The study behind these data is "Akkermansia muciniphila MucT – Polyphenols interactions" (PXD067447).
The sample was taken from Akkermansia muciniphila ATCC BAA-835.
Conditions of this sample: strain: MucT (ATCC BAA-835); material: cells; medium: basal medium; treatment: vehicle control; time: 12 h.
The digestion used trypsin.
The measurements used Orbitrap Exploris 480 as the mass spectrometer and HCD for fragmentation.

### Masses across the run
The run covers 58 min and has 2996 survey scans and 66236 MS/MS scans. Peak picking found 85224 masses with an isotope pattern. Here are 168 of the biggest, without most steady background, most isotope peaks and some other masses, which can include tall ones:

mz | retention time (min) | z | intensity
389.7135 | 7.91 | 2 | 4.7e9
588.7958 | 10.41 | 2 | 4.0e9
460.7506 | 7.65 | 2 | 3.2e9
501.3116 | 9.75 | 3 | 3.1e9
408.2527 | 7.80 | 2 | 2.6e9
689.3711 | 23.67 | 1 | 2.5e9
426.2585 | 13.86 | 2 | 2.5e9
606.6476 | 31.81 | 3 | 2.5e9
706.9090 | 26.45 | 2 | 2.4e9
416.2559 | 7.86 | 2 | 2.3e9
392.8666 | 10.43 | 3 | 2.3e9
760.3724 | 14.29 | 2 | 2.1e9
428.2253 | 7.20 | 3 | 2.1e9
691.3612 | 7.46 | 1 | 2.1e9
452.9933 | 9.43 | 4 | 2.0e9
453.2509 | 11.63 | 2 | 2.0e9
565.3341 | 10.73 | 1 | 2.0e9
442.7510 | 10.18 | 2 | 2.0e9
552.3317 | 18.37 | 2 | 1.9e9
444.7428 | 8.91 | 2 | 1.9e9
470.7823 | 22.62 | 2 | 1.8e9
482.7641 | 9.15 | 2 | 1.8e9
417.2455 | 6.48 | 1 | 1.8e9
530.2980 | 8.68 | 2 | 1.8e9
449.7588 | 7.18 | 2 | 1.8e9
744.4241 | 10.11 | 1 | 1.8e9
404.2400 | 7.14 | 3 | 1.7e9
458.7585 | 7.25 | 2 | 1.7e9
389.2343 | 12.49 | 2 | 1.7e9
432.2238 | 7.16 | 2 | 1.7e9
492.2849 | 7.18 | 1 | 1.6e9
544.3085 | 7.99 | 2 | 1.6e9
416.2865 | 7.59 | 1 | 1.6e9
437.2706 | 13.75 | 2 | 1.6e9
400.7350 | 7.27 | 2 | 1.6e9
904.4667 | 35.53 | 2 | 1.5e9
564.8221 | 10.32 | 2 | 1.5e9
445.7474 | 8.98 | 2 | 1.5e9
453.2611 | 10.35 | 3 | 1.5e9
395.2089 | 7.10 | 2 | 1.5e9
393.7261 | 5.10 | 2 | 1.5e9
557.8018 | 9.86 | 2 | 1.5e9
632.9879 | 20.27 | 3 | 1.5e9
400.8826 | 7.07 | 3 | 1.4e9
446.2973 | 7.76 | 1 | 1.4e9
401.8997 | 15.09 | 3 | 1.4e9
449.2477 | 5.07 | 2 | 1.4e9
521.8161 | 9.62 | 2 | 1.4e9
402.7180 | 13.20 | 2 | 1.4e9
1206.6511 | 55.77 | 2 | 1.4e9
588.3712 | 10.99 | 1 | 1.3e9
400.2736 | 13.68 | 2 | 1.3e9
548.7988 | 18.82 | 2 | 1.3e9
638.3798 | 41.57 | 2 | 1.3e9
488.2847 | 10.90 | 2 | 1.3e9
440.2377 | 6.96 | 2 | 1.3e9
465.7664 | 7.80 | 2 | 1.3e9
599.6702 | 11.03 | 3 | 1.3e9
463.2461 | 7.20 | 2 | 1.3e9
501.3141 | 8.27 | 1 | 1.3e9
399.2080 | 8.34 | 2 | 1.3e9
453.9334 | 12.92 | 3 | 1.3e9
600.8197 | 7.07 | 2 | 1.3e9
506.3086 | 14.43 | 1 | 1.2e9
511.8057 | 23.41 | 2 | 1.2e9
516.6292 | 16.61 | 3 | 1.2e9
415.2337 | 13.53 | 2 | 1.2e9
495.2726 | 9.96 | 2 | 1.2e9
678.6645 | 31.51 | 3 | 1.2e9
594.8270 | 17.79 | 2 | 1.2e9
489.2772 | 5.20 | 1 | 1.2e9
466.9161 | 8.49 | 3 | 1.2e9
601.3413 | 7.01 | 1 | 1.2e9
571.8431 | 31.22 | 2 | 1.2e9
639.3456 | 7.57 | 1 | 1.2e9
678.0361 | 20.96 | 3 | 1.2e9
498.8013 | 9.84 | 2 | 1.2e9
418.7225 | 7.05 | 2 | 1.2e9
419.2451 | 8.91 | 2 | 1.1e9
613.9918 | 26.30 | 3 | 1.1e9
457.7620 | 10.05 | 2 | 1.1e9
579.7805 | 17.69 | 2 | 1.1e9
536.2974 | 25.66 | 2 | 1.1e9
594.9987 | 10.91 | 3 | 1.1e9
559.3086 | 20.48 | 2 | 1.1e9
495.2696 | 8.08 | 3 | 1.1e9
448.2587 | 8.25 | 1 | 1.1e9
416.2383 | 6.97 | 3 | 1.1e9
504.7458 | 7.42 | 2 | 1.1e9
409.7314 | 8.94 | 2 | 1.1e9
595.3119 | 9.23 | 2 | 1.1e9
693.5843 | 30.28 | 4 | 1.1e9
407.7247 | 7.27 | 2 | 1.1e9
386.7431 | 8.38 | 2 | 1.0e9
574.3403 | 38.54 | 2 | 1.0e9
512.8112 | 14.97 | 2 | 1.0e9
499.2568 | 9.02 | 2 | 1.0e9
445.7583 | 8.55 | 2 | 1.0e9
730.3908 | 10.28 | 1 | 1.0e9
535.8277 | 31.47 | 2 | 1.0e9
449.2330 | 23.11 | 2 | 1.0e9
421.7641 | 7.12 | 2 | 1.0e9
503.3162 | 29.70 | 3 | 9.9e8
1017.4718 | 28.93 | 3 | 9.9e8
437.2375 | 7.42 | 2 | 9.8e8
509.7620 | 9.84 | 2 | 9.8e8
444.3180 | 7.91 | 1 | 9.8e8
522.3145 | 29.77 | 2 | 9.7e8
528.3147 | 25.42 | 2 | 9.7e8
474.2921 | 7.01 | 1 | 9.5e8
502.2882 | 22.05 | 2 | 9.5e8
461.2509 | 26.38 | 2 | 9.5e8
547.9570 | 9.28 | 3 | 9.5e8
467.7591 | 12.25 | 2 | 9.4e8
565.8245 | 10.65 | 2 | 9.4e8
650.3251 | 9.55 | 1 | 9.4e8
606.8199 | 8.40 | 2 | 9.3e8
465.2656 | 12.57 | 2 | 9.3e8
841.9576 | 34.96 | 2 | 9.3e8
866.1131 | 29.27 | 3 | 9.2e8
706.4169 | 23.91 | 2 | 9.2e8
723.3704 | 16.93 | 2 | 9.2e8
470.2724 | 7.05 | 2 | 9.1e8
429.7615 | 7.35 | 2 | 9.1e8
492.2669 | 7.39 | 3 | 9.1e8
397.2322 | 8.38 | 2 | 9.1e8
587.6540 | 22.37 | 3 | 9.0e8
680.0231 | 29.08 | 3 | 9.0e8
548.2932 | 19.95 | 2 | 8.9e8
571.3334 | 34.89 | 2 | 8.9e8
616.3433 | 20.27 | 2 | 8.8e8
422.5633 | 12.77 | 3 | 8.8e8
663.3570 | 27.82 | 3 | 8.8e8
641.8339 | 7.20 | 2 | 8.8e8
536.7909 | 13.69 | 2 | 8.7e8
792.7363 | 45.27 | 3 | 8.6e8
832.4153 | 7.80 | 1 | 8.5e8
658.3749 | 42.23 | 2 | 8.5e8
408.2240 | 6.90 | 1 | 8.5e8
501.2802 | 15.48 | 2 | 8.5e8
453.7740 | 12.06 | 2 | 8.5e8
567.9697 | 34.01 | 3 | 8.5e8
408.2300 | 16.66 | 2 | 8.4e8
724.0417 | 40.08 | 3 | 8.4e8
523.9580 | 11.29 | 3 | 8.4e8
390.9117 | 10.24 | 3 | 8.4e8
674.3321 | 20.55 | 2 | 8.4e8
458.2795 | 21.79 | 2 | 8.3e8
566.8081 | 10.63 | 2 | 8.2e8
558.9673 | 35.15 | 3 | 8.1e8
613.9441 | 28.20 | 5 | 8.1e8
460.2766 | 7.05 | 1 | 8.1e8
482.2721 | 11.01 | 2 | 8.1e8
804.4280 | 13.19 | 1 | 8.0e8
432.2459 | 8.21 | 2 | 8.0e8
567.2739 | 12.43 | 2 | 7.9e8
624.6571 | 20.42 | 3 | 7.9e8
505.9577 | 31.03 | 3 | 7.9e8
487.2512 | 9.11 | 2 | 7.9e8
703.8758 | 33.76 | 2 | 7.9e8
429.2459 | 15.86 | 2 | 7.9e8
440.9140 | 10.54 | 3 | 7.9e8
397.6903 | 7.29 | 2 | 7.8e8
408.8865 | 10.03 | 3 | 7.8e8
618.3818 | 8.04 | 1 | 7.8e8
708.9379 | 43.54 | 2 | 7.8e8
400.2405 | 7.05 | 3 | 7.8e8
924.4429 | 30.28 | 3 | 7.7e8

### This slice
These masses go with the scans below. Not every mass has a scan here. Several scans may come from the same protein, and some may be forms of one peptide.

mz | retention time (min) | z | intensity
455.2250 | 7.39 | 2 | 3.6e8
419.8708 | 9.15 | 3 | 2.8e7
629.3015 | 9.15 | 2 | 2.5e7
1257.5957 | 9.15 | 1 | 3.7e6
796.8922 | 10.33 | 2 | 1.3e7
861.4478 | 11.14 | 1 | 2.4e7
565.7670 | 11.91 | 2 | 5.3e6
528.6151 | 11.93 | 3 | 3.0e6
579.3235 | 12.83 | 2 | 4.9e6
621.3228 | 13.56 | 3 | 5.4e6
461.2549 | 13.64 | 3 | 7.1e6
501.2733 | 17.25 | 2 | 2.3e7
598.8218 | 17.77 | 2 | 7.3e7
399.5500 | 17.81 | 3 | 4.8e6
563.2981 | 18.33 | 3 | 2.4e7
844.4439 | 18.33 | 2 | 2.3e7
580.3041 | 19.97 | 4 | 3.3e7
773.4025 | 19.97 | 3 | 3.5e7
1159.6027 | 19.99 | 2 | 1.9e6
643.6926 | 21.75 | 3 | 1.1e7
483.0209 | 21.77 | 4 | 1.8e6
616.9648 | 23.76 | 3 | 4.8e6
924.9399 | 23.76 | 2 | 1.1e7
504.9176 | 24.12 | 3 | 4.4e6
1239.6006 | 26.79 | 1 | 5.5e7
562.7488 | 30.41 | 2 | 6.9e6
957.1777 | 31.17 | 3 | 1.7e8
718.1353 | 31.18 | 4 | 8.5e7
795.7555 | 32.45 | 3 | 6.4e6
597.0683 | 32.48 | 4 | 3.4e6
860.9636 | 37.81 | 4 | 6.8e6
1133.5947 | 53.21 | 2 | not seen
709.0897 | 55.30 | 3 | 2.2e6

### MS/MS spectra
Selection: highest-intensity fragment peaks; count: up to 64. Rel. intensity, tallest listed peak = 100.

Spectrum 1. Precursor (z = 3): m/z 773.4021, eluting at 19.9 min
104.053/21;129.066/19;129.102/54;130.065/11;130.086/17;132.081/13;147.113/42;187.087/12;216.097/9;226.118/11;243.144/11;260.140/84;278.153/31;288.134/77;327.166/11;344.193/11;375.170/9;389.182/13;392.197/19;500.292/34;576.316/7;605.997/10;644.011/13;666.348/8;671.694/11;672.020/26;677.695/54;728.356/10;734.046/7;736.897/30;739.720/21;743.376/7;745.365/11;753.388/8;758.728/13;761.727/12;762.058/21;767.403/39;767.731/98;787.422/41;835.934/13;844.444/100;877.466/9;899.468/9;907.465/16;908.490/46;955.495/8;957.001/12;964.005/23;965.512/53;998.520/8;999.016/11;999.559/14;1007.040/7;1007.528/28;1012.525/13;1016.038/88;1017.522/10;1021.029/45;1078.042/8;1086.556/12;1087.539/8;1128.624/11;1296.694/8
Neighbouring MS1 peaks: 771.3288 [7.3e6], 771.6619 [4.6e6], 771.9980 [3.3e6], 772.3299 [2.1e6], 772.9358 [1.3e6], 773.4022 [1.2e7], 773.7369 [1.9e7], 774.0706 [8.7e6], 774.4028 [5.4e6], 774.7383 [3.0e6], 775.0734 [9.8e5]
Assignments: y1 = 147.11 | y2 = 278.15 | y3 = 392.20 | y5 = 576.32 | y9^2 = 500.29 | y10 = 1128.62 | y14^2 = 736.90 | y15^2 = 787.42 | y16^2 = 844.44 | y17^2 = 908.49 | y18^2 = 965.51 | y18^3 = 644.01 | y19^2 = 1016.04 | y19^3 = 677.70 | y20^3 = 739.72 | b2 = 288.13 | b3 = 389.18 | b6 = 745.37 | b17^2 = 907.47 | b18^2 = 964.01 | b19^2 = 1021.03 | b20^2 = 1086.56 | y1-H2O = 129.10 | y1-NH3 = 130.09 | y3-NH3 = 375.17 | y16-NH3^2 = 835.93 | y18-NH3^2 = 957.00 | y19-H2O^2 = 1007.04 | y19-NH3^2 = 1007.53 | b18-NH3^2 = 955.50 | b20-NH3^2 = 1078.04 | a2 = 260.14 | precursor-H2O^3 = 767.40 | precursor-NH3^3 = 767.73 | int(TN) = 216.10 | int(NK) = 243.14 | int(TNK) = 344.19 | M immonium = 104.05
Candidate: TWTNKNTGSTVEARPVALNMK [0.99]

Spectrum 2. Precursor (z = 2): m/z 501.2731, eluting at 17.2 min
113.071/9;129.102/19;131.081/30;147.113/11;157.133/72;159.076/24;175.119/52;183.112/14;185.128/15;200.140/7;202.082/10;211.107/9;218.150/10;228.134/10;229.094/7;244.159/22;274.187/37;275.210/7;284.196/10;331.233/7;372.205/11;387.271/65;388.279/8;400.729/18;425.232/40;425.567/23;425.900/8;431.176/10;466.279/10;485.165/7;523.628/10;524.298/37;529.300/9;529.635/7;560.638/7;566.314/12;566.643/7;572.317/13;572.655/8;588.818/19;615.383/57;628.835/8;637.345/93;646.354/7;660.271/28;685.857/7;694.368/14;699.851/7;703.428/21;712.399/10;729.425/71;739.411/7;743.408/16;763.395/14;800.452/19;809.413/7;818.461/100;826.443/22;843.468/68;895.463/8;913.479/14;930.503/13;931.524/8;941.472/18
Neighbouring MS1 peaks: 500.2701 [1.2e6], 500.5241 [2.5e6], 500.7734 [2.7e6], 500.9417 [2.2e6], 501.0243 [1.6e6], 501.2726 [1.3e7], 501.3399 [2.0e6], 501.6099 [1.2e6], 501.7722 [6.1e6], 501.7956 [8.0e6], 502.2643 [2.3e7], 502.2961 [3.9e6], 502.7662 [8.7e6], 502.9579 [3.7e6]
Assignments: y1 = 175.12 | y2 = 274.19 | y3 = 387.27 | y5 = 615.38 | y6 = 729.43 | y7 = 843.47 | y8 = 930.50 | b2 = 159.08 | y6-NH3 = 712.40 | y7-NH3 = 826.44 | y8-NH3 = 913.48 | b5-NH3 = 485.17 | b8-H2O = 809.41 | a2 = 131.08
Candidate: ASNNDLLVR [0.99]

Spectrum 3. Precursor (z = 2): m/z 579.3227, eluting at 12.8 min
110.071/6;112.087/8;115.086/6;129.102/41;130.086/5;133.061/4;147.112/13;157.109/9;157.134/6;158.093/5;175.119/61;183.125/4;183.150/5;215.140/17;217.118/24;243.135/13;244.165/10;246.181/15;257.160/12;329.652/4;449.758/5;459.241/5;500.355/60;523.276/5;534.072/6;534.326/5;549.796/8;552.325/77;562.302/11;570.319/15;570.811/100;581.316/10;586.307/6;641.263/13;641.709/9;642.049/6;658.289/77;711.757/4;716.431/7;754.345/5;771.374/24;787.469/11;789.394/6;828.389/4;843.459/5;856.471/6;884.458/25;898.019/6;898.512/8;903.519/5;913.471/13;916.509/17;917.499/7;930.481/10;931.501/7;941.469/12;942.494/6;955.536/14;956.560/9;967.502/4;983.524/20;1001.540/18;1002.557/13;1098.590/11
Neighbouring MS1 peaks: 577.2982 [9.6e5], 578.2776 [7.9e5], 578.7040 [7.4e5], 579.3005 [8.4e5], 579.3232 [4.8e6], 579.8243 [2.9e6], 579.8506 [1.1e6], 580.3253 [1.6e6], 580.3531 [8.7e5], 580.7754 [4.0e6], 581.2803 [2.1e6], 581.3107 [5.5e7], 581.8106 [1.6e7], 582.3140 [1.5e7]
Assignments: y1 = 175.12 | y4 = 500.36 | y7 = 843.46 | y9 = 1001.54 | b6 = 658.29 | b6^2 = 329.65 | b7 = 771.37 | b8 = 884.46 | b9 = 983.52 | y1-H2O = 157.11 | y1-NH3 = 158.09 | y2-NH3 = 257.16 | y8-NH3 = 913.47 | b6-NH3 = 641.26 | b7-NH3 = 754.35 | a9 = 955.54 | precursor-H2O^2 = 570.32 | precursor-NH3^2 = 570.81 | R-NH3 immonium = 112.09
Candidate: RASNNDLLVR [0.99]

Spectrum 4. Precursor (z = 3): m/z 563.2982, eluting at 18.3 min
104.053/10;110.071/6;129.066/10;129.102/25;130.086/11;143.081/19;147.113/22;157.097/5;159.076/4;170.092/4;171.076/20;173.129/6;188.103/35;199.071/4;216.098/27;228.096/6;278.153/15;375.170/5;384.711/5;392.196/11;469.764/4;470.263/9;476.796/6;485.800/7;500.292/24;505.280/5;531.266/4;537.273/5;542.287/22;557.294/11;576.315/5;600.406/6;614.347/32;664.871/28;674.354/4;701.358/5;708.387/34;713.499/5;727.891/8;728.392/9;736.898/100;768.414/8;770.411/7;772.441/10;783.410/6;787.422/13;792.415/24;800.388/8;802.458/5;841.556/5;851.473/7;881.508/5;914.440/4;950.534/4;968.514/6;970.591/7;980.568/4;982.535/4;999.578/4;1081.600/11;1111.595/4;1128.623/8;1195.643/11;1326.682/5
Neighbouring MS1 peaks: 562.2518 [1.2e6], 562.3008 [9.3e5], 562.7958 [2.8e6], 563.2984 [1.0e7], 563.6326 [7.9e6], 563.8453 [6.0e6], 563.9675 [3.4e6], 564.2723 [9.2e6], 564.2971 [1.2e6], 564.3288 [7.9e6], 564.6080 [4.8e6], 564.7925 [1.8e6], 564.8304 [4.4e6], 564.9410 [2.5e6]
Against scan 1, the neutral mass is about 630.31 Da lighter. The peaks in common include scan 1's y1, y2, y3, y5, y9^2, y10, y14^2 and y15^2.
Assignments: y1 = 147.11 | y2 = 278.15 | y3 = 392.20 | y4 = 505.28 | y5 = 576.32 | y7 = 772.44 | y9 = 999.58 | y9^2 = 500.29 | y10 = 1128.62 | y11^2 = 614.35 | y12^2 = 664.87 | y13^2 = 708.39 | y14^2 = 736.90 | y15^2 = 787.42 | b2 = 216.10 | y1-H2O = 129.10 | y1-NH3 = 130.09 | y3-NH3 = 375.17 | y10-NH3 = 1111.60 | y14-H2O^2 = 727.89 | y14-NH3^2 = 728.39 | b2-NH3 = 199.07 | a2 = 188.10 | precursor-H2O^3 = 557.29 | int(TG) = 159.08 | M immonium = 104.05
Candidate: NTGSTVEARPVALNMK [0.99]

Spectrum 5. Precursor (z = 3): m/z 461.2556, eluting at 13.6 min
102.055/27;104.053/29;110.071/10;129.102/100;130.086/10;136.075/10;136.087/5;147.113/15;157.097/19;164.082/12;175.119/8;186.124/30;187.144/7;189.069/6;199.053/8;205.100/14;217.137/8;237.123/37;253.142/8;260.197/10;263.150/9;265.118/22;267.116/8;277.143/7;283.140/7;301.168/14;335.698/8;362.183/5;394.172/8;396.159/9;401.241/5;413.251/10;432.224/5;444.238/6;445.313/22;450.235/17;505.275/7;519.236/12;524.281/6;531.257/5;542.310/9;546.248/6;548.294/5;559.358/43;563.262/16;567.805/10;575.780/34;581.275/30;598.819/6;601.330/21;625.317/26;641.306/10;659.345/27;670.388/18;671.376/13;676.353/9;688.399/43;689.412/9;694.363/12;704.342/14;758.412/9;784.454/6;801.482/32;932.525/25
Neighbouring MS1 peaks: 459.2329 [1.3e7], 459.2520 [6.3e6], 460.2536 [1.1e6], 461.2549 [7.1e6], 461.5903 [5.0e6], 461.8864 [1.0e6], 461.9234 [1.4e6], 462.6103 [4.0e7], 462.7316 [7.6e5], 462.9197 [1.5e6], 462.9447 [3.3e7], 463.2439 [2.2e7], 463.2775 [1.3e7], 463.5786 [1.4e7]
Assignments: y1 = 147.11 | y2 = 260.20 | y4 = 445.31 | y5 = 559.36 | y6 = 688.40 | y7 = 801.48 | y7^2 = 401.24 | y8 = 932.53 | y9^2 = 548.29 | y10^2 = 598.82 | b2 = 186.12 | b4 = 450.24 | b5 = 581.28 | b6 = 694.36 | y1-H2O = 129.10 | y1-NH3 = 130.09 | y6-H2O = 670.39 | y6-NH3 = 671.38 | y6-H2O^2 = 335.70 | y7-NH3 = 784.45 | b4-H2O = 432.22 | b5-H2O = 563.26 | b6-H2O = 676.35 | int(TY-CO) = 237.12 | int(TY) = 265.12 | int(TYM) = 396.16 | int(NGKL) = 413.25 | E immonium = 102.06 | M immonium = 104.05 | Y immonium = 136.08
Candidate: GKTYMLENGKLK [0.99]

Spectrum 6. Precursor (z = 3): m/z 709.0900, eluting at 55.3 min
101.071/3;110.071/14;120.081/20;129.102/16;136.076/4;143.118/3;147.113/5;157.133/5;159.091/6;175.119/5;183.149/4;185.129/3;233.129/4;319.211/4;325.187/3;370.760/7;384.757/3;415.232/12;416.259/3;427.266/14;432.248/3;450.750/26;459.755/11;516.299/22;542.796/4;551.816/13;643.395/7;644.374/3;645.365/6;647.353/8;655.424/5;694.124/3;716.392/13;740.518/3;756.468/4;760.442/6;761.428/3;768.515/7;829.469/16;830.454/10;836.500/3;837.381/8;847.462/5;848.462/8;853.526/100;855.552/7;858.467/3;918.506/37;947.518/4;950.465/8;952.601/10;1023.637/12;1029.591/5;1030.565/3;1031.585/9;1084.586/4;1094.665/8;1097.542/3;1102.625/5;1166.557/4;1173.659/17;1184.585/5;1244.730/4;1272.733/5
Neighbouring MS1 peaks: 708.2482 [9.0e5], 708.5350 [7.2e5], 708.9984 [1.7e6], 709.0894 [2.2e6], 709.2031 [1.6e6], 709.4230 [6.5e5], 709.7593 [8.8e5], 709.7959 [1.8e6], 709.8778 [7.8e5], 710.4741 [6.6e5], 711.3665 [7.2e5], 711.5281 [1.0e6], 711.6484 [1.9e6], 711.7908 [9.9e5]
Assignments: y1 = 175.12 | y4 = 416.26 | y6 = 643.40 | y7 = 756.47 | y8 = 853.53 | y8^2 = 427.27 | y9 = 952.60 | y10 = 1023.64 | y11 = 1094.67 | b5 = 647.35 | b6 = 760.44 | b7 = 847.46 | b8 = 918.51 | b8^2 = 459.76 | b9 = 1031.59 | b9^2 = 516.30 | b10 = 1102.63 | b10^2 = 551.82 | b11 = 1173.66 | b12 = 1272.73 | y8-NH3 = 836.50 | b7-H2O = 829.47 | b7-NH3 = 830.45 | b7-H2O^2 = 415.23 | b8-H2O^2 = 450.75 | a12 = 1244.73 | int(AL-CO) = 157.13 | int(AL) = 185.13 | int(PLN) = 325.19 | F immonium = 120.08
Candidate: RFETILSALAAVPLNLAVAR [0.99]

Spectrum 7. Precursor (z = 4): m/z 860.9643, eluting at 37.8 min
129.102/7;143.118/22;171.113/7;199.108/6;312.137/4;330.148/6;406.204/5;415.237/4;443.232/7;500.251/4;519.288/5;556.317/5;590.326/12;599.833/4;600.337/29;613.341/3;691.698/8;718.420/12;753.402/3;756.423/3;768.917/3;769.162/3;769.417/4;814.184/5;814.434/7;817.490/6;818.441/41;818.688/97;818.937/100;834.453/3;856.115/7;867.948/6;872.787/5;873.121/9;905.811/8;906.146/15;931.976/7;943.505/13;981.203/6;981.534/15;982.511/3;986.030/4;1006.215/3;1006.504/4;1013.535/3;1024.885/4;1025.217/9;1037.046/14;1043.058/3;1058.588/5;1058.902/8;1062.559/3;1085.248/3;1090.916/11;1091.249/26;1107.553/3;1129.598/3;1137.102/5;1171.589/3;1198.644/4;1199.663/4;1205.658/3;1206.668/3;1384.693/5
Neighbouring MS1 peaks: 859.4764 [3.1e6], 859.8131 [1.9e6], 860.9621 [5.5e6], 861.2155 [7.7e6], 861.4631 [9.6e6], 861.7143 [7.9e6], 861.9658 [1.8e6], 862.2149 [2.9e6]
Assignments: y4 = 406.20 | y5 = 519.29 | y6 = 590.33 | y7 = 718.42 | y8 = 817.49 | y16^2 = 867.95 | y17^2 = 931.98 | y19^2 = 1037.05 | y19^3 = 691.70 | y21^2 = 1129.60 | y21^3 = 753.40 | y23^3 = 834.45 | y24^3 = 872.79 | y25^3 = 905.81 | y26^3 = 943.51 | y27^3 = 981.20 | y28^3 = 1024.89 | y30^3 = 1090.92 | y30^4 = 818.44 | b2 = 171.11 | b5 = 500.25 | b6 = 613.34 | a2 = 143.12 | int(PTM-H2O) = 312.14 | int(PTM) = 330.15 | int(IPTM) = 443.23 | int(PTMIL) = 556.32 | y30^4 isotope = 818.69 | y30^4 2nd isotope = 818.94 | y24^3 isotope = 873.12 | y25^3 isotope = 906.15 | y27^3 isotope = 981.53 | y28^3 isotope = 1025.22 | y30^3 isotope = 1091.25
Candidate: GIPTMILVDKDGKPIQSSQNMEQLVKAIGSSR [0.99]

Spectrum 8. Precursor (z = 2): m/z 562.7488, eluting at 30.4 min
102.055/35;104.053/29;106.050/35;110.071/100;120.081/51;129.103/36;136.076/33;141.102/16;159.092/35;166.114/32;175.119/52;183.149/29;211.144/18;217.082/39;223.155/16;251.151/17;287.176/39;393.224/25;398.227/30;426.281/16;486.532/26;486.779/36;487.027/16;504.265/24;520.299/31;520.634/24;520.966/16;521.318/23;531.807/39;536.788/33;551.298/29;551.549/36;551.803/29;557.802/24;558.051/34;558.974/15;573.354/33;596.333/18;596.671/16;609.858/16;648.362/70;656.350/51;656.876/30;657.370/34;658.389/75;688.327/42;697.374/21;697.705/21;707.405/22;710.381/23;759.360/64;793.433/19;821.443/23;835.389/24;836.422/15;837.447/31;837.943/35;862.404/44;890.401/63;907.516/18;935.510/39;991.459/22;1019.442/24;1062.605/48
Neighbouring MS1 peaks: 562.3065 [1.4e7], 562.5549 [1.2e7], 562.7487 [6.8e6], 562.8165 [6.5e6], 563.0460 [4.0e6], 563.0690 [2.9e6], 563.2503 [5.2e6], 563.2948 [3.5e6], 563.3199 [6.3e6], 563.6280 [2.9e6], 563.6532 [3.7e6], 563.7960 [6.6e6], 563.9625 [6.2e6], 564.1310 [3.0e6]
Assignments: y1 = 106.05 | b5 = 656.35 | b6 = 759.36 | b7 = 890.40 | b8 = 1019.44 | y2-H2O = 217.08 | a7 = 862.40 | E immonium = 102.06 | M immonium = 104.05 | W immonium = 159.09
Candidate: ARWLECMES [0.98]

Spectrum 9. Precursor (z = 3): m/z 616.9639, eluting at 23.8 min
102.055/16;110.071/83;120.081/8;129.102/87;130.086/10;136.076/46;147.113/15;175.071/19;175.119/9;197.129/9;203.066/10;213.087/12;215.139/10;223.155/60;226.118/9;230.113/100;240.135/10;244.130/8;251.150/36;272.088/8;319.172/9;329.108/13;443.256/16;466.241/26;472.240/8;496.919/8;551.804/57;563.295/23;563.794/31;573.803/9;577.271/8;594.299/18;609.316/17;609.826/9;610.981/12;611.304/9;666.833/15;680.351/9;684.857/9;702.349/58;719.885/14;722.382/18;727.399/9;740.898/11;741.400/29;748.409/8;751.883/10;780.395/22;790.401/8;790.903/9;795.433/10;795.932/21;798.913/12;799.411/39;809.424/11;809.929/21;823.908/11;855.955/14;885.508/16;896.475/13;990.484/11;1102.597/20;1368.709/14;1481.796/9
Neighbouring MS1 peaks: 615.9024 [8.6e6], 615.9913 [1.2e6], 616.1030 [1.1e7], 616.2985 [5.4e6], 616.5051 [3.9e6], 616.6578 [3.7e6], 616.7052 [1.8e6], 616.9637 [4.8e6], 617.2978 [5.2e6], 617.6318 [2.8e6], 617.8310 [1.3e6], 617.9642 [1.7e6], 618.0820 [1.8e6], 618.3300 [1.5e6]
Assignments: y1 = 147.11 | y9 = 1102.60 | y9^2 = 551.80 | y10^2 = 609.32 | y11^2 = 666.83 | y12^2 = 702.35 | y13^2 = 751.88 | y14^2 = 780.40 | y15^2 = 823.91 | b2 = 203.07 | y1-H2O = 129.10 | y1-NH3 = 130.09 | y2-NH3 = 244.13 | b3-H2O = 272.09 | b4-H2O = 329.11 | a2 = 175.07 | int(PSLRTW) = 741.40
Candidate: DSSGVADDPSLRTWTNK [0.99]

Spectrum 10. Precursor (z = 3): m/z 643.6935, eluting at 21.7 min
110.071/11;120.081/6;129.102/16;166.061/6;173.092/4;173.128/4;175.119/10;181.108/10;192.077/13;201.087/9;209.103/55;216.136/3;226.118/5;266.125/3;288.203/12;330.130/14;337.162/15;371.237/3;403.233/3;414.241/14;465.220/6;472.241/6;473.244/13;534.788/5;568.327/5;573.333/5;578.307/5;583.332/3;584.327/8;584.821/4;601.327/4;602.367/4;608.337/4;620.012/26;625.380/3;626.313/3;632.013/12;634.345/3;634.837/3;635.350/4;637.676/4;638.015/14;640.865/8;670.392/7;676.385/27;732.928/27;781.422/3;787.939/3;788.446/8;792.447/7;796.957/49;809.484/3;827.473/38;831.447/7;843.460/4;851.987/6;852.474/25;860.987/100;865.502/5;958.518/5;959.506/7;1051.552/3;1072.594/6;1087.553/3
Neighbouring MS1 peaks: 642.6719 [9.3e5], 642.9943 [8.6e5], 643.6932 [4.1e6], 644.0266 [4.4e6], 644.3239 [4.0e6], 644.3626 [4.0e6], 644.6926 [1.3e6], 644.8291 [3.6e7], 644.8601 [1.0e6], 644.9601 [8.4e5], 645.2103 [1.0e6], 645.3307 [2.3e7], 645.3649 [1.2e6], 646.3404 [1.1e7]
Assignments: y1 = 175.12 | y3 = 371.24 | y9^2 = 534.79 | y10^2 = 584.33 | y11^2 = 640.87 | y12^2 = 676.39 | y13^2 = 732.93 | y14^2 = 796.96 | y15^2 = 860.99 | y16^3 = 620.01 | b2 = 209.10 | b3 = 337.16 | b4 = 465.22 | b5 = 578.31 | y7-NH3 = 792.45 | y9-NH3 = 1051.55 | y14-NH3^2 = 788.45 | y15-NH3^2 = 852.47 | a2 = 181.11 | precursor-NH3^3 = 638.02 | int(PQ) = 226.12 | int(HQ) = 266.13 | H immonium = 110.07
Candidate: AHQQLALVQMPQGRPVR [0.99]

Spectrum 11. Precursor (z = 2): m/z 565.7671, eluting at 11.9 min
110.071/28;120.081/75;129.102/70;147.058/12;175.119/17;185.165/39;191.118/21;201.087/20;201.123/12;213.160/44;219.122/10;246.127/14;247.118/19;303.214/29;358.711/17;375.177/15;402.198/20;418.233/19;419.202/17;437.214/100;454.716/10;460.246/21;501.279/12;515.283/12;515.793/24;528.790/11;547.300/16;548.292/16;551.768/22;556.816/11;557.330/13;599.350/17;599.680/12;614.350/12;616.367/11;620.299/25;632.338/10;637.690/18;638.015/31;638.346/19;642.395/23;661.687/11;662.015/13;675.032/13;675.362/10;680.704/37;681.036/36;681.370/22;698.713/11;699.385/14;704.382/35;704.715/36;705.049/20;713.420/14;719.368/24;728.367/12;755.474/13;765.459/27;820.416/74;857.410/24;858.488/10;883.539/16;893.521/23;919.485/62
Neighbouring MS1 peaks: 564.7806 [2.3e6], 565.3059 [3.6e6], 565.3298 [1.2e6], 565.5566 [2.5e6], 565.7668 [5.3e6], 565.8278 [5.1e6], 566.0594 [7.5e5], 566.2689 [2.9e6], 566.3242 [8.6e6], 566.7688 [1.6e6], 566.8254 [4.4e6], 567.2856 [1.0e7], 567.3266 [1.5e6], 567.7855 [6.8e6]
Assignments: y1 = 175.12 | y6 = 728.37 | y7 = 857.41 | a2 = 246.13
Candidate: SWEGLGYYR [0.40]; or none of these [0.60]
Apparently also in the isolation window: SGKEIVVKAEA (2+, m/z 565.82): b4 = 402.20 | y4 = 418.23 | b5 = 515.28 | b6 = 614.35 | y6 = 616.37 | b7 = 713.42 | y8 = 858.49

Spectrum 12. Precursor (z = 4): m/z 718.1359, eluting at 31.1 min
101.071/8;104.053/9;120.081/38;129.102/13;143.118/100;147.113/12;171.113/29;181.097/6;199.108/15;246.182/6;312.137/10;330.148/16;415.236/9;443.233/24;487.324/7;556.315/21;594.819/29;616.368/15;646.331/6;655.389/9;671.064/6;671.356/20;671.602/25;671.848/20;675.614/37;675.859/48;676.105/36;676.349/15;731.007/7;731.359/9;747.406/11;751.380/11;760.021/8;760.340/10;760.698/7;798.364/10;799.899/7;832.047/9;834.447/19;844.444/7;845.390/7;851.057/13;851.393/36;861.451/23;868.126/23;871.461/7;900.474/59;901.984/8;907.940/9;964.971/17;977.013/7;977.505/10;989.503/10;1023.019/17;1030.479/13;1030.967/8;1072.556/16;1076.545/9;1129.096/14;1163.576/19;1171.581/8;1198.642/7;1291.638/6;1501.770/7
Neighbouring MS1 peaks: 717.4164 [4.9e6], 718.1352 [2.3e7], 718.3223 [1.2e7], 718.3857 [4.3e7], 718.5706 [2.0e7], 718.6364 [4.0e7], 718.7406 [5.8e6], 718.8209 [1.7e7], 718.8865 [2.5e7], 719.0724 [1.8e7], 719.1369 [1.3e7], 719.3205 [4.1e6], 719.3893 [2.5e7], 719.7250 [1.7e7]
Relative to scan 7, the neutral mass is about 571.31 Da lighter. Shared peaks include that scan's b2. Shifted by that mass, divided by the ion's charge: scan 7's y8 to 246.18 (y2 here), y19^2 to 751.38 (y13^2 here), y28^3 to 834.45 (y22^3 here), y30^3 to 900.47 (y24^3 here), y30^4 to 675.61 (y24^4 here).
Assignments: y1 = 147.11 | y2 = 246.18 | y4 = 487.32 | y5 = 616.37 | y6 = 747.41 | y7 = 861.45 | y8 = 989.50 | y9 = 1076.55 | y10 = 1163.58 | y11 = 1291.64 | y13 = 1501.77 | y13^2 = 751.38 | y18^2 = 1023.02 | y19^2 = 1072.56 | y20^2 = 1129.10 | y22^3 = 834.45 | y23^3 = 868.13 | y24^3 = 900.47 | y24^4 = 675.61 | b2 = 171.11 | y1-H2O = 129.10 | a2 = 143.12 | int(PT-H2O) = 181.10 | int(PT) = 199.11 | int(PTM-H2O) = 312.14 | int(PTM) = 330.15 | int(IPTM) = 443.23 | int(PTMIL) = 556.32 | int(PTMILV) = 655.39 | Q immonium = 101.07 | M immonium = 104.05 | y24^4 isotope = 675.86 | y24^4 2nd isotope = 676.11
Candidate: GIPTMILVDKDGKPIQSSQNMEQLVK [0.99]

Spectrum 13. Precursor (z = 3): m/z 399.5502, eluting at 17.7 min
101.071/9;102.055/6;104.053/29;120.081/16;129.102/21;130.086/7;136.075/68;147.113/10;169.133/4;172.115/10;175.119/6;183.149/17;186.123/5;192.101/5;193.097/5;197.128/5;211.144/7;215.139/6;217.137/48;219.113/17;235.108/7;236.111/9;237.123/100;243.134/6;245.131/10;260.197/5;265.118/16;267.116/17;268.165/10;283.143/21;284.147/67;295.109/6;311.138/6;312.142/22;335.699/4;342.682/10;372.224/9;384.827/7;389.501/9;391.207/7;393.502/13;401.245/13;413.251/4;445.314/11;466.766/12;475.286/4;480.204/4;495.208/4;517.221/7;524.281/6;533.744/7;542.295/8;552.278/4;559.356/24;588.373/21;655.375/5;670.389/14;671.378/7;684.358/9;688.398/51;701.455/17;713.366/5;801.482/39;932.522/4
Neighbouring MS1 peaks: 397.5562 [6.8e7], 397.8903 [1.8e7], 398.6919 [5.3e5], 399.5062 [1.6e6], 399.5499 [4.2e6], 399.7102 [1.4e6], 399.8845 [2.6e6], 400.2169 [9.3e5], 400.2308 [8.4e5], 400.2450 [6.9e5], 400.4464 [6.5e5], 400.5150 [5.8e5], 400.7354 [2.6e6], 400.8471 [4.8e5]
Against scan 5, the neutral mass is about 185.12 Da lighter. Shared peaks include that scan's y1, y2, y4, y5, y6, y7, y7^2 and y8. Moved by the same mass: that scan's b4 to 265.12 (b2 here).
Assignments: y1 = 147.11 | y2 = 260.20 | y4 = 445.31 | y5 = 559.36 | y6 = 688.40 | y7 = 801.48 | y7^2 = 401.25 | y8 = 932.52 | y8^2 = 466.77 | b2 = 265.12 | y1-H2O = 129.10 | y1-NH3 = 130.09 | y6-H2O = 670.39 | y6-NH3 = 671.38 | y6-H2O^2 = 335.70 | a2 = 237.12 | int(GK) = 186.12 | int(LE-CO) = 215.14 | int(ML-CO) = 217.14 | int(LE) = 243.13 | int(ML) = 245.13 | int(YM-CO) = 267.12 | int(YM) = 295.11 | int(NGKL) = 413.25 | E immonium = 102.06 | M immonium = 104.05 | Y immonium = 136.08
Candidate: TYMLENGKLK [0.99]

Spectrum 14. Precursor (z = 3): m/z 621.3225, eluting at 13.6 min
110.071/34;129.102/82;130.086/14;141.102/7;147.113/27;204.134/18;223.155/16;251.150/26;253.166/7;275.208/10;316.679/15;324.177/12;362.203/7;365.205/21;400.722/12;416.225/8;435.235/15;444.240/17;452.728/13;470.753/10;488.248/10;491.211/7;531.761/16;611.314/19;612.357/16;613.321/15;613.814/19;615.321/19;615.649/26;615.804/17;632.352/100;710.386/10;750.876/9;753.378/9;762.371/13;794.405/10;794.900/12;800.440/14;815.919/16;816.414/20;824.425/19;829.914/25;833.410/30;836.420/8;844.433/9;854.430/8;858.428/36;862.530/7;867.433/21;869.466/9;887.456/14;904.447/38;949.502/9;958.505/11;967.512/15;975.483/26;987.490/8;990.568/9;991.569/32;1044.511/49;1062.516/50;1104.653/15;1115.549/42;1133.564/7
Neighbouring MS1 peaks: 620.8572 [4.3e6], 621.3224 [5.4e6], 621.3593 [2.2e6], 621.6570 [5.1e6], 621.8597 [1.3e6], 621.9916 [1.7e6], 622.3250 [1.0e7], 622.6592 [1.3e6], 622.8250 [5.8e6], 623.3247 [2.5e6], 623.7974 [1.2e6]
Assignments: y1 = 147.11 | y2 = 204.13 | y4 = 362.20 | y6^2 = 324.18 | y7 = 762.37 | y8 = 833.41 | y9 = 904.45 | y9^2 = 452.73 | y10 = 975.48 | y10^2 = 488.25 | y11 = 1062.52 | y11^2 = 531.76 | y12 = 1133.56 | y13^2 = 615.80 | b5 = 632.35 | b5^2 = 316.68 | b6^2 = 365.21 | b7 = 800.44 | b7^2 = 400.72 | b8^2 = 444.24 | b9 = 958.51 | b14^2 = 750.88 | b15^2 = 794.41 | b16^2 = 829.91 | b17^2 = 858.43 | y1-H2O = 129.10 | y1-NH3 = 130.09 | y11-H2O = 1044.51 | y12-H2O = 1115.55 | b2-NH3 = 253.17 | b8-H2O = 869.47 | b8-H2O^2 = 435.24 | b9-H2O^2 = 470.75 | precursor-H2O^3 = 615.32 | precursor-NH3^3 = 615.65 | b15^2 isotope = 794.90
Candidate: LRFSQPASAAADRESAGK [0.99]

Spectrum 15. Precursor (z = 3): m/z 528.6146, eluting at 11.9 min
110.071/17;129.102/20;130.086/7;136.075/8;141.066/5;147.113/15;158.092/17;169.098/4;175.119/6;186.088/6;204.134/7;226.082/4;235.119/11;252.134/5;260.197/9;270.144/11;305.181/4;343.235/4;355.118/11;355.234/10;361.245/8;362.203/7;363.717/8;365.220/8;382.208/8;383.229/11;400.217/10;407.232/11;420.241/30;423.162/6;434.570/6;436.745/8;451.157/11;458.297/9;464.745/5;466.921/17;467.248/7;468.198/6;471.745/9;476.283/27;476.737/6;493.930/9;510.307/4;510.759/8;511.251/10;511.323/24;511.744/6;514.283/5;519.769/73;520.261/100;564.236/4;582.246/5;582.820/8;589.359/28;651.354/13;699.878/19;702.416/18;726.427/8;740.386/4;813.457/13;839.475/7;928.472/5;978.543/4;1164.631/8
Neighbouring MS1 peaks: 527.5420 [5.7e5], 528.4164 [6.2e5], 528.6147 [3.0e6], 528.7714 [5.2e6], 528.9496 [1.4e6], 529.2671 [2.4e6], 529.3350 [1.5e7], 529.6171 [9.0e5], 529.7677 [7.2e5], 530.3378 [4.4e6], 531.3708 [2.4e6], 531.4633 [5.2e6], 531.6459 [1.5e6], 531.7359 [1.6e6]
Assignments: y1 = 147.11 | y8 = 978.54 | y10 = 1164.63 | y10^2 = 582.82 | y11^2 = 651.35 | y11^3 = 434.57 | y12^2 = 699.88 | y12^3 = 466.92 | b2 = 186.09 | y1-H2O = 129.10 | y1-NH3 = 130.09 | a2 = 158.09 | H immonium = 110.07 | Y immonium = 136.08
Candidate: NAPHSVEAYNRVVK [0.90]
Apparently also in the isolation window: NCHINIGTGK (2+, m/z 528.77): y2 = 204.13 | y3 = 305.18 | b3 = 355.12 | y4 = 362.20 | b5 = 582.25 | y7 = 702.42 | y8 = 839.48

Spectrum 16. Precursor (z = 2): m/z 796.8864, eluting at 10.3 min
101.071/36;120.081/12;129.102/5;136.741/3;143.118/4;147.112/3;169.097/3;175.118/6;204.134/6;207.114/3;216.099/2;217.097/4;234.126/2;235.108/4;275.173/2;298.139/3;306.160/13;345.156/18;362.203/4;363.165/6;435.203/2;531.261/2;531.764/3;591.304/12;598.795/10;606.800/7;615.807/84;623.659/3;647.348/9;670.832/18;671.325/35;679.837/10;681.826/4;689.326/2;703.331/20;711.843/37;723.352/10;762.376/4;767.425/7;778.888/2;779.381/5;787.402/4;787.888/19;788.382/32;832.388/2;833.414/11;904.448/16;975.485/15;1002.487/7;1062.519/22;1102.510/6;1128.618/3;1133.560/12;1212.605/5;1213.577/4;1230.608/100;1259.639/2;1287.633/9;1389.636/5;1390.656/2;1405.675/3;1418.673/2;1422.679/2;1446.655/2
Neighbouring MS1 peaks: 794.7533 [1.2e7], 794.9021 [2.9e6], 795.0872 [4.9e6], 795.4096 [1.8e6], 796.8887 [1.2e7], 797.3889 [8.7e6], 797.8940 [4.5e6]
Compared with scan 14, the neutral mass is about 269.19 Da lighter. The peaks in common include that scan's y7, y8, y9, y10, y11, y11^2, y12 and y13^2. Moved by the same mass: that scan's b5 to 363.17 (b3 here), b7 to 531.26 (b5 here), b9 to 689.33 (b7 here).
Assignments: y1 = 147.11 | y2 = 204.13 | y3 = 275.17 | y4 = 362.20 | y6 = 647.35 | y7 = 762.38 | y8 = 833.41 | y9 = 904.45 | y10 = 975.49 | y11 = 1062.52 | y11^2 = 531.76 | y12 = 1133.56 | y13 = 1230.61 | y13^2 = 615.81 | y14^2 = 679.84 | y15^2 = 723.35 | b2 = 235.11 | b3 = 363.17 | b5 = 531.26 | b7 = 689.33 | b14 = 1389.64 | b15 = 1446.66 | y1-H2O = 129.10 | y13-H2O = 1212.61 | y13-H2O^2 = 606.80 | y14-H2O^2 = 670.83 | b2-H2O = 217.10 | b3-H2O = 345.16 | a2 = 207.11 | precursor-H2O^2 = 787.89 | precursor-NH3^2 = 788.38 | int(PA) = 169.10 | int(SQ) = 216.10 | Q immonium = 101.07 | F immonium = 120.08
Candidate: FSQPASAAADRESAGK [0.99]
Apparently also in the isolation window: AVPEAYKQDREMR (2+, m/z 796.89): y1 = 175.12 | y2 = 306.16 | y3 = 435.20 | y4 = 591.30 | b9 = 1002.49 | b11 = 1287.63 | b12 = 1418.67 | y11 = 1422.68

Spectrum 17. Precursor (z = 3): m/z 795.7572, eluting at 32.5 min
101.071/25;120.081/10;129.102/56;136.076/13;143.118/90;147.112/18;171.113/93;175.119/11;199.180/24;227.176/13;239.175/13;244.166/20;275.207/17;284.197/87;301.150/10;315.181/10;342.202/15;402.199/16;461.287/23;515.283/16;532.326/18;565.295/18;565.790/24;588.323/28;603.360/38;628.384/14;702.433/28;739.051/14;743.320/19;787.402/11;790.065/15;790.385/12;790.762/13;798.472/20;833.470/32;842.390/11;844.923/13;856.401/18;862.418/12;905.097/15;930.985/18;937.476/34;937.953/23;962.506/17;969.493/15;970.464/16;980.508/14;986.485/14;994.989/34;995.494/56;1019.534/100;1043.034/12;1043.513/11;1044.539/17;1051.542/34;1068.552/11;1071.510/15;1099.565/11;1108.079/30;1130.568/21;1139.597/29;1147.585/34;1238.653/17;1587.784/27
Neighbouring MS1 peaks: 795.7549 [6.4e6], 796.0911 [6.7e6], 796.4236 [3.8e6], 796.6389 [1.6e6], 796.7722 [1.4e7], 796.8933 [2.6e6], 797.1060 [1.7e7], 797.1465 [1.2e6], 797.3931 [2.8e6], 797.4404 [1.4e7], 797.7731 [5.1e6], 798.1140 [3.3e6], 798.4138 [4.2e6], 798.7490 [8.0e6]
Assignments: y1 = 147.11 | y2 = 275.21 | y3 = 461.29 | y4 = 532.33 | y5 = 603.36 | y6 = 702.43 | y7 = 833.47 | y8 = 962.51 | y9 = 1019.53 | y10 = 1147.59 | y14 = 1587.78 | y15^2 = 844.92 | y17^2 = 937.48 | y18^2 = 994.99 | y19^2 = 1051.54 | y20^2 = 1108.08 | y20^3 = 739.05 | b2 = 171.11 | b3 = 284.20 | b8 = 798.47 | b11 = 1139.60 | b12 = 1238.65 | y1-H2O = 129.10 | y10-NH3 = 1130.57 | y10-H2O^2 = 565.30 | y10-NH3^2 = 565.79 | y18-NH3^2 = 986.49 | y20-NH3^2 = 1099.57 | a2 = 143.12 | int(LL-CO) = 199.18 | int(LL) = 227.18 | int(DGK) = 301.15 | int(WK) = 315.18 | int(LLD) = 342.20 | int(DGKT) = 402.20 | Q immonium = 101.07 | y18^2 isotope = 995.49
Candidate: AVLLDGKTPEDVQGEMVAAWKK [0.99]

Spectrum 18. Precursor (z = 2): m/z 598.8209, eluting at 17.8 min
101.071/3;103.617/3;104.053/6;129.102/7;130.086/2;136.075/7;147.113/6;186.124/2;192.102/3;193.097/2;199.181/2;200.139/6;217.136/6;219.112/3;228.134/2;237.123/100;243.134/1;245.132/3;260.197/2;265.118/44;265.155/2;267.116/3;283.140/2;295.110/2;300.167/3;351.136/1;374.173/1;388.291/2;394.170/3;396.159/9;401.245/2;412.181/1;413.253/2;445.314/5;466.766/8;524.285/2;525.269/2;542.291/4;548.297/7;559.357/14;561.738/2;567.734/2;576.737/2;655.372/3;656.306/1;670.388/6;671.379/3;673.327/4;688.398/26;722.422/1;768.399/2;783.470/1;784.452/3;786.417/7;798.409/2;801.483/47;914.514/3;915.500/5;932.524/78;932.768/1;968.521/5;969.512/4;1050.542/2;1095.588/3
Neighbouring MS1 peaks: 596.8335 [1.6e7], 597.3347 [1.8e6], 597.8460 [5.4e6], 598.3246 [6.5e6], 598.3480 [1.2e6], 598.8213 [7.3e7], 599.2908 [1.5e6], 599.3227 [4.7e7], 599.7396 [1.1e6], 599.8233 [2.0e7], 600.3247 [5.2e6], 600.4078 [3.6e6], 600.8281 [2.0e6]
The same neutral mass as scan 13, in a different charge state and at about the same time. Shared peaks include scan 13's y2, y4, y5, y6, y7, y7^2, y8 and y8^2.
Assignments: y1 = 147.11 | y2 = 260.20 | y3 = 388.29 | y4 = 445.31 | y5 = 559.36 | y6 = 688.40 | y7 = 801.48 | y7^2 = 401.25 | y8 = 932.52 | y8^2 = 466.77 | y9 = 1095.59 | y9^2 = 548.30 | b2 = 265.12 | b3 = 396.16 | y1-H2O = 129.10 | y1-NH3 = 130.09 | y6-H2O = 670.39 | y7-H2O = 783.47 | y7-NH3 = 784.45 | y8-H2O = 914.51 | y8-NH3 = 915.50 | a2 = 237.12 | int(GK) = 186.12 | int(ML-CO) = 217.14 | int(LE) = 243.13 | int(ML) = 245.13 | int(YM-CO) = 267.12 | int(YM) = 295.11 | int(NGK) = 300.17 | int(MLE) = 374.17 | int(NGKL) = 413.25 | M immonium = 104.05 | Y immonium = 136.08
Candidate: TYMLENGKLK [0.99]

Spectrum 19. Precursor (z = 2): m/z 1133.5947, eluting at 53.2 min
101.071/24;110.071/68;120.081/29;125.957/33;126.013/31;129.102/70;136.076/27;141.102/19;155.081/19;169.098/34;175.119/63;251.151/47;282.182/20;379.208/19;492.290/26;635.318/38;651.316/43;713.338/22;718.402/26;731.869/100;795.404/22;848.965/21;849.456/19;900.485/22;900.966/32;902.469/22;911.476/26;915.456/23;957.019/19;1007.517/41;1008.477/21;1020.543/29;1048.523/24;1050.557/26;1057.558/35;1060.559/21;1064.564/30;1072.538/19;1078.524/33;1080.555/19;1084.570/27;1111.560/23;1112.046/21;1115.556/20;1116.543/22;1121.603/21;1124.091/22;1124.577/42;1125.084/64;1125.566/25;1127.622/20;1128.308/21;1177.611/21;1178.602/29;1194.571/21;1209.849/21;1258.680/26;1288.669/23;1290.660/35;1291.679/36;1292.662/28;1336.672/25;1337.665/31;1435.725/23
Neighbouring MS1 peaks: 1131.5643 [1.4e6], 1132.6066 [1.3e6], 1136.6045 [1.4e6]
Assignments: no assignments
Candidate: not identified

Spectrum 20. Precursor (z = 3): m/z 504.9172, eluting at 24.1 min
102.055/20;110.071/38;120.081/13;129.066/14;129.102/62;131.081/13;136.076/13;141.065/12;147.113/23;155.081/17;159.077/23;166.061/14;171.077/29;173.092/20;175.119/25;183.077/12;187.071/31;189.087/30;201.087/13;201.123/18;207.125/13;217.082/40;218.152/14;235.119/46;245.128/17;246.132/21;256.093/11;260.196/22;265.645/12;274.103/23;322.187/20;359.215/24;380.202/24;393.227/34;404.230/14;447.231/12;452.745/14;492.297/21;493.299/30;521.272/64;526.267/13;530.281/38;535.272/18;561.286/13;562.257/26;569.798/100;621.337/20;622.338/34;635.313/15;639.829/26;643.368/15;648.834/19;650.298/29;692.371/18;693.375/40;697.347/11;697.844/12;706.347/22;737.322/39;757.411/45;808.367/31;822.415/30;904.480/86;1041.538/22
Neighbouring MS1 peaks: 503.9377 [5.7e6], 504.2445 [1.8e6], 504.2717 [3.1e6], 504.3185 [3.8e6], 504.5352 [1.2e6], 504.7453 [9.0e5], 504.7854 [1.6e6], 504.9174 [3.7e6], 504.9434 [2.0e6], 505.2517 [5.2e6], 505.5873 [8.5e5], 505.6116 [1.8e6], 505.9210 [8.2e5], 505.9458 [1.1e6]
Assignments: y1 = 175.12 | y2 = 322.19 | y3 = 393.23 | y4 = 530.28 | y4^2 = 265.65 | y5 = 643.37 | y6 = 757.41 | y7 = 904.48 | y7^2 = 452.75 | y8 = 1041.54 | y8^2 = 521.27 | y9^2 = 569.80 | y11^2 = 648.83 | y12^2 = 706.35 | b2 = 217.08 | b3 = 274.10 | y9-NH3^2 = 561.29 | y11-H2O^2 = 639.83 | y12-H2O^2 = 697.35 | b3-H2O = 256.09 | a2 = 189.09 | int(GT-CO) = 131.08 | int(GT-H2O) = 141.07 | int(GT) = 159.08 | int(PH-CO) = 207.13 | int(PH) = 235.12 | H immonium = 110.07 | F immonium = 120.08 | y12-H2O^2 isotope = 697.84
Candidate: TDGTPHFNIHAFR [0.99]

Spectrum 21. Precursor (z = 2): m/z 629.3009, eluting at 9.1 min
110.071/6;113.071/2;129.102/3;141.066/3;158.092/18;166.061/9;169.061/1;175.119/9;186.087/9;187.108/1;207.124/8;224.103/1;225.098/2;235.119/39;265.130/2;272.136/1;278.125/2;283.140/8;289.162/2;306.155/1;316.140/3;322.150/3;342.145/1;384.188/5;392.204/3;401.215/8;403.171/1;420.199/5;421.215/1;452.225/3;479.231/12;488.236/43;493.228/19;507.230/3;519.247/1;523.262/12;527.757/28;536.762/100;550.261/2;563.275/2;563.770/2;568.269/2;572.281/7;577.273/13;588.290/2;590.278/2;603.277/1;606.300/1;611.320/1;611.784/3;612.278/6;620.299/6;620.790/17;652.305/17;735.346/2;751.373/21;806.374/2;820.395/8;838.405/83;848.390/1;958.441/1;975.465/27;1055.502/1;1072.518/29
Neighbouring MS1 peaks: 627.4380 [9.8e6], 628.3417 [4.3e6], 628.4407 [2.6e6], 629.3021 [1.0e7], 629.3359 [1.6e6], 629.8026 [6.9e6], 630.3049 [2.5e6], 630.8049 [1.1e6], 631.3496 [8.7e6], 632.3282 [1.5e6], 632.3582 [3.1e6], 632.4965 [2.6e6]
Against scan 15, the neutral mass is about 326.23 Da lighter. The peaks in common include scan 15's b2. Shifted by that mass, divided by the ion's charge: that scan's y8 to 652.31 (y5 here), y10 to 838.41 (y7 here), y11^2 to 488.24 (y8^2 here), y12^2 to 536.76 (y9^2 here).
Assignments: y1 = 175.12 | y2 = 289.16 | y3 = 452.23 | y4 = 523.26 | y5 = 652.31 | y6 = 751.37 | y7 = 838.41 | y8 = 975.47 | y8^2 = 488.24 | y9 = 1072.52 | y9^2 = 536.76 | y10^2 = 572.28 | b2 = 186.09 | b3 = 283.14 | b4 = 420.20 | b5 = 507.23 | b6 = 606.30 | b7 = 735.35 | b8 = 806.37 | y2-NH3 = 272.14 | y7-H2O = 820.40 | y8-NH3 = 958.44 | y8-H2O^2 = 479.23 | y9-H2O^2 = 527.76 | y10-H2O^2 = 563.28 | y10-NH3^2 = 563.77 | b2-NH3 = 169.06 | b3-H2O = 265.13 | b4-NH3 = 403.17 | b6-H2O = 588.29 | a2 = 158.09 | a4 = 392.20 | precursor-H2O^2 = 620.30 | precursor-NH3^2 = 620.79 | int(SV) = 187.11 | int(PH-CO) = 207.12 | int(HS) = 225.10 | int(PH) = 235.12 | int(APH) = 306.16 | int(PHS) = 322.15 | int(PHSVE) = 550.26 | H immonium = 110.07
Candidate: NAPHSVEAYNR [0.99]

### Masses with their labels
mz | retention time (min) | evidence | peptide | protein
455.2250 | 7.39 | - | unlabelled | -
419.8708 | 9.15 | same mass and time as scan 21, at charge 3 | NAPHSVEAYNR | Redoxin domain protein (B2UNA5)
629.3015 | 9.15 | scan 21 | NAPHSVEAYNR | Redoxin domain protein (B2UNA5)
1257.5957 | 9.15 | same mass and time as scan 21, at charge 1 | NAPHSVEAYNR | Redoxin domain protein (B2UNA5)
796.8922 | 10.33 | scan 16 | FSQPASAAADRESAGK | SLA1 homology domain-containing protein (B2ULT7)
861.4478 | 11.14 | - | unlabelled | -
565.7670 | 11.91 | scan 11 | SWEGLGYYR (only a guess) | Adenine DNA glycosylase (B2UNR9), if the peptide is right
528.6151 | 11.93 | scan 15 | NAPHSVEAYNRVVK | Redoxin domain protein (B2UNA5)
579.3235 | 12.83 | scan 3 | RASNNDLLVR | Thioesterase superfamily protein (B2UPC8)
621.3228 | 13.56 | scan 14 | LRFSQPASAAADRESAGK | SLA1 homology domain-containing protein (B2ULT7)
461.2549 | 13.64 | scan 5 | GKTYMLENGKLK | Redoxin domain protein (B2UNA5)
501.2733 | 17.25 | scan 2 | ASNNDLLVR | Thioesterase superfamily protein (B2UPC8)
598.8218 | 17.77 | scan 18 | TYMLENGKLK | Redoxin domain protein (B2UNA5)
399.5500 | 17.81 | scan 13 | TYMLENGKLK | Redoxin domain protein (B2UNA5)
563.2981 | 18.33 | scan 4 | NTGSTVEARPVALNMK | Redoxin domain protein (B2UNA5)
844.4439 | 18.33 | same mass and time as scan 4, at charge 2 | NTGSTVEARPVALNMK | Redoxin domain protein (B2UNA5)
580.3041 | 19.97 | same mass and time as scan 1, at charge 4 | TWTNKNTGSTVEARPVALNMK | Redoxin domain protein (B2UNA5)
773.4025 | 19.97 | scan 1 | TWTNKNTGSTVEARPVALNMK | Redoxin domain protein (B2UNA5)
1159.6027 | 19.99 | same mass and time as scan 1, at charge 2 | TWTNKNTGSTVEARPVALNMK | Redoxin domain protein (B2UNA5)
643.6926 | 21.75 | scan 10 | AHQQLALVQMPQGRPVR | Thioesterase superfamily protein (B2UPC8)
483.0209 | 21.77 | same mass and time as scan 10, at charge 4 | AHQQLALVQMPQGRPVR | Thioesterase superfamily protein (B2UPC8)
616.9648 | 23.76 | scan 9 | DSSGVADDPSLRTWTNK | Redoxin domain protein (B2UNA5)
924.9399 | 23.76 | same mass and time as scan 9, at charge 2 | DSSGVADDPSLRTWTNK | Redoxin domain protein (B2UNA5)
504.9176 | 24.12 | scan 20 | TDGTPHFNIHAFR | Adenine DNA glycosylase (B2UNR9)
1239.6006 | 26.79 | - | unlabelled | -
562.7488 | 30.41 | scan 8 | ARWLECMES | Thioesterase superfamily protein (B2UPC8)
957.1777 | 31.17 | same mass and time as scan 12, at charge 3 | GIPTMILVDKDGKPIQSSQNMEQLVK | Redoxin domain protein (B2UNA5)
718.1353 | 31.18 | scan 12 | GIPTMILVDKDGKPIQSSQNMEQLVK | Redoxin domain protein (B2UNA5)
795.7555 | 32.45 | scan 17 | AVLLDGKTPEDVQGEMVAAWKK | SLA1 homology domain-containing protein (B2ULT7)
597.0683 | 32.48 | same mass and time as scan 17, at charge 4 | AVLLDGKTPEDVQGEMVAAWKK | SLA1 homology domain-containing protein (B2ULT7)
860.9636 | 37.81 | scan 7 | GIPTMILVDKDGKPIQSSQNMEQLVKAIGSSR | Redoxin domain protein (B2UNA5)
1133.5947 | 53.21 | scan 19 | unlabelled | -
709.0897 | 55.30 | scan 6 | RFETILSALAAVPLNLAVAR | SLA1 homology domain-containing protein (B2ULT7)

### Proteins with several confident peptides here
- Scans 1, 4, 5, 7, 9, 12, 13, 15, 18 and 21: 9 peptides of Redoxin domain protein (Amuc_0378, B2UNA5). These scans cover residues 10-42, 97-108, 134-147 and 196-227 of its 230 residues.
- Scans 2, 3, 8 and 10: 4 peptides of Thioesterase superfamily protein (Amuc_0568, B2UPC8). These scans cover residues 102-128 and 135-143 of its 143 residues.
- Scans 6, 14, 16 and 17: 4 peptides of SLA1 homology domain-containing protein (Amuc_0137, B2ULT7). These scans cover residues 212-231, 413-434 and 439-456 of its 456 residues.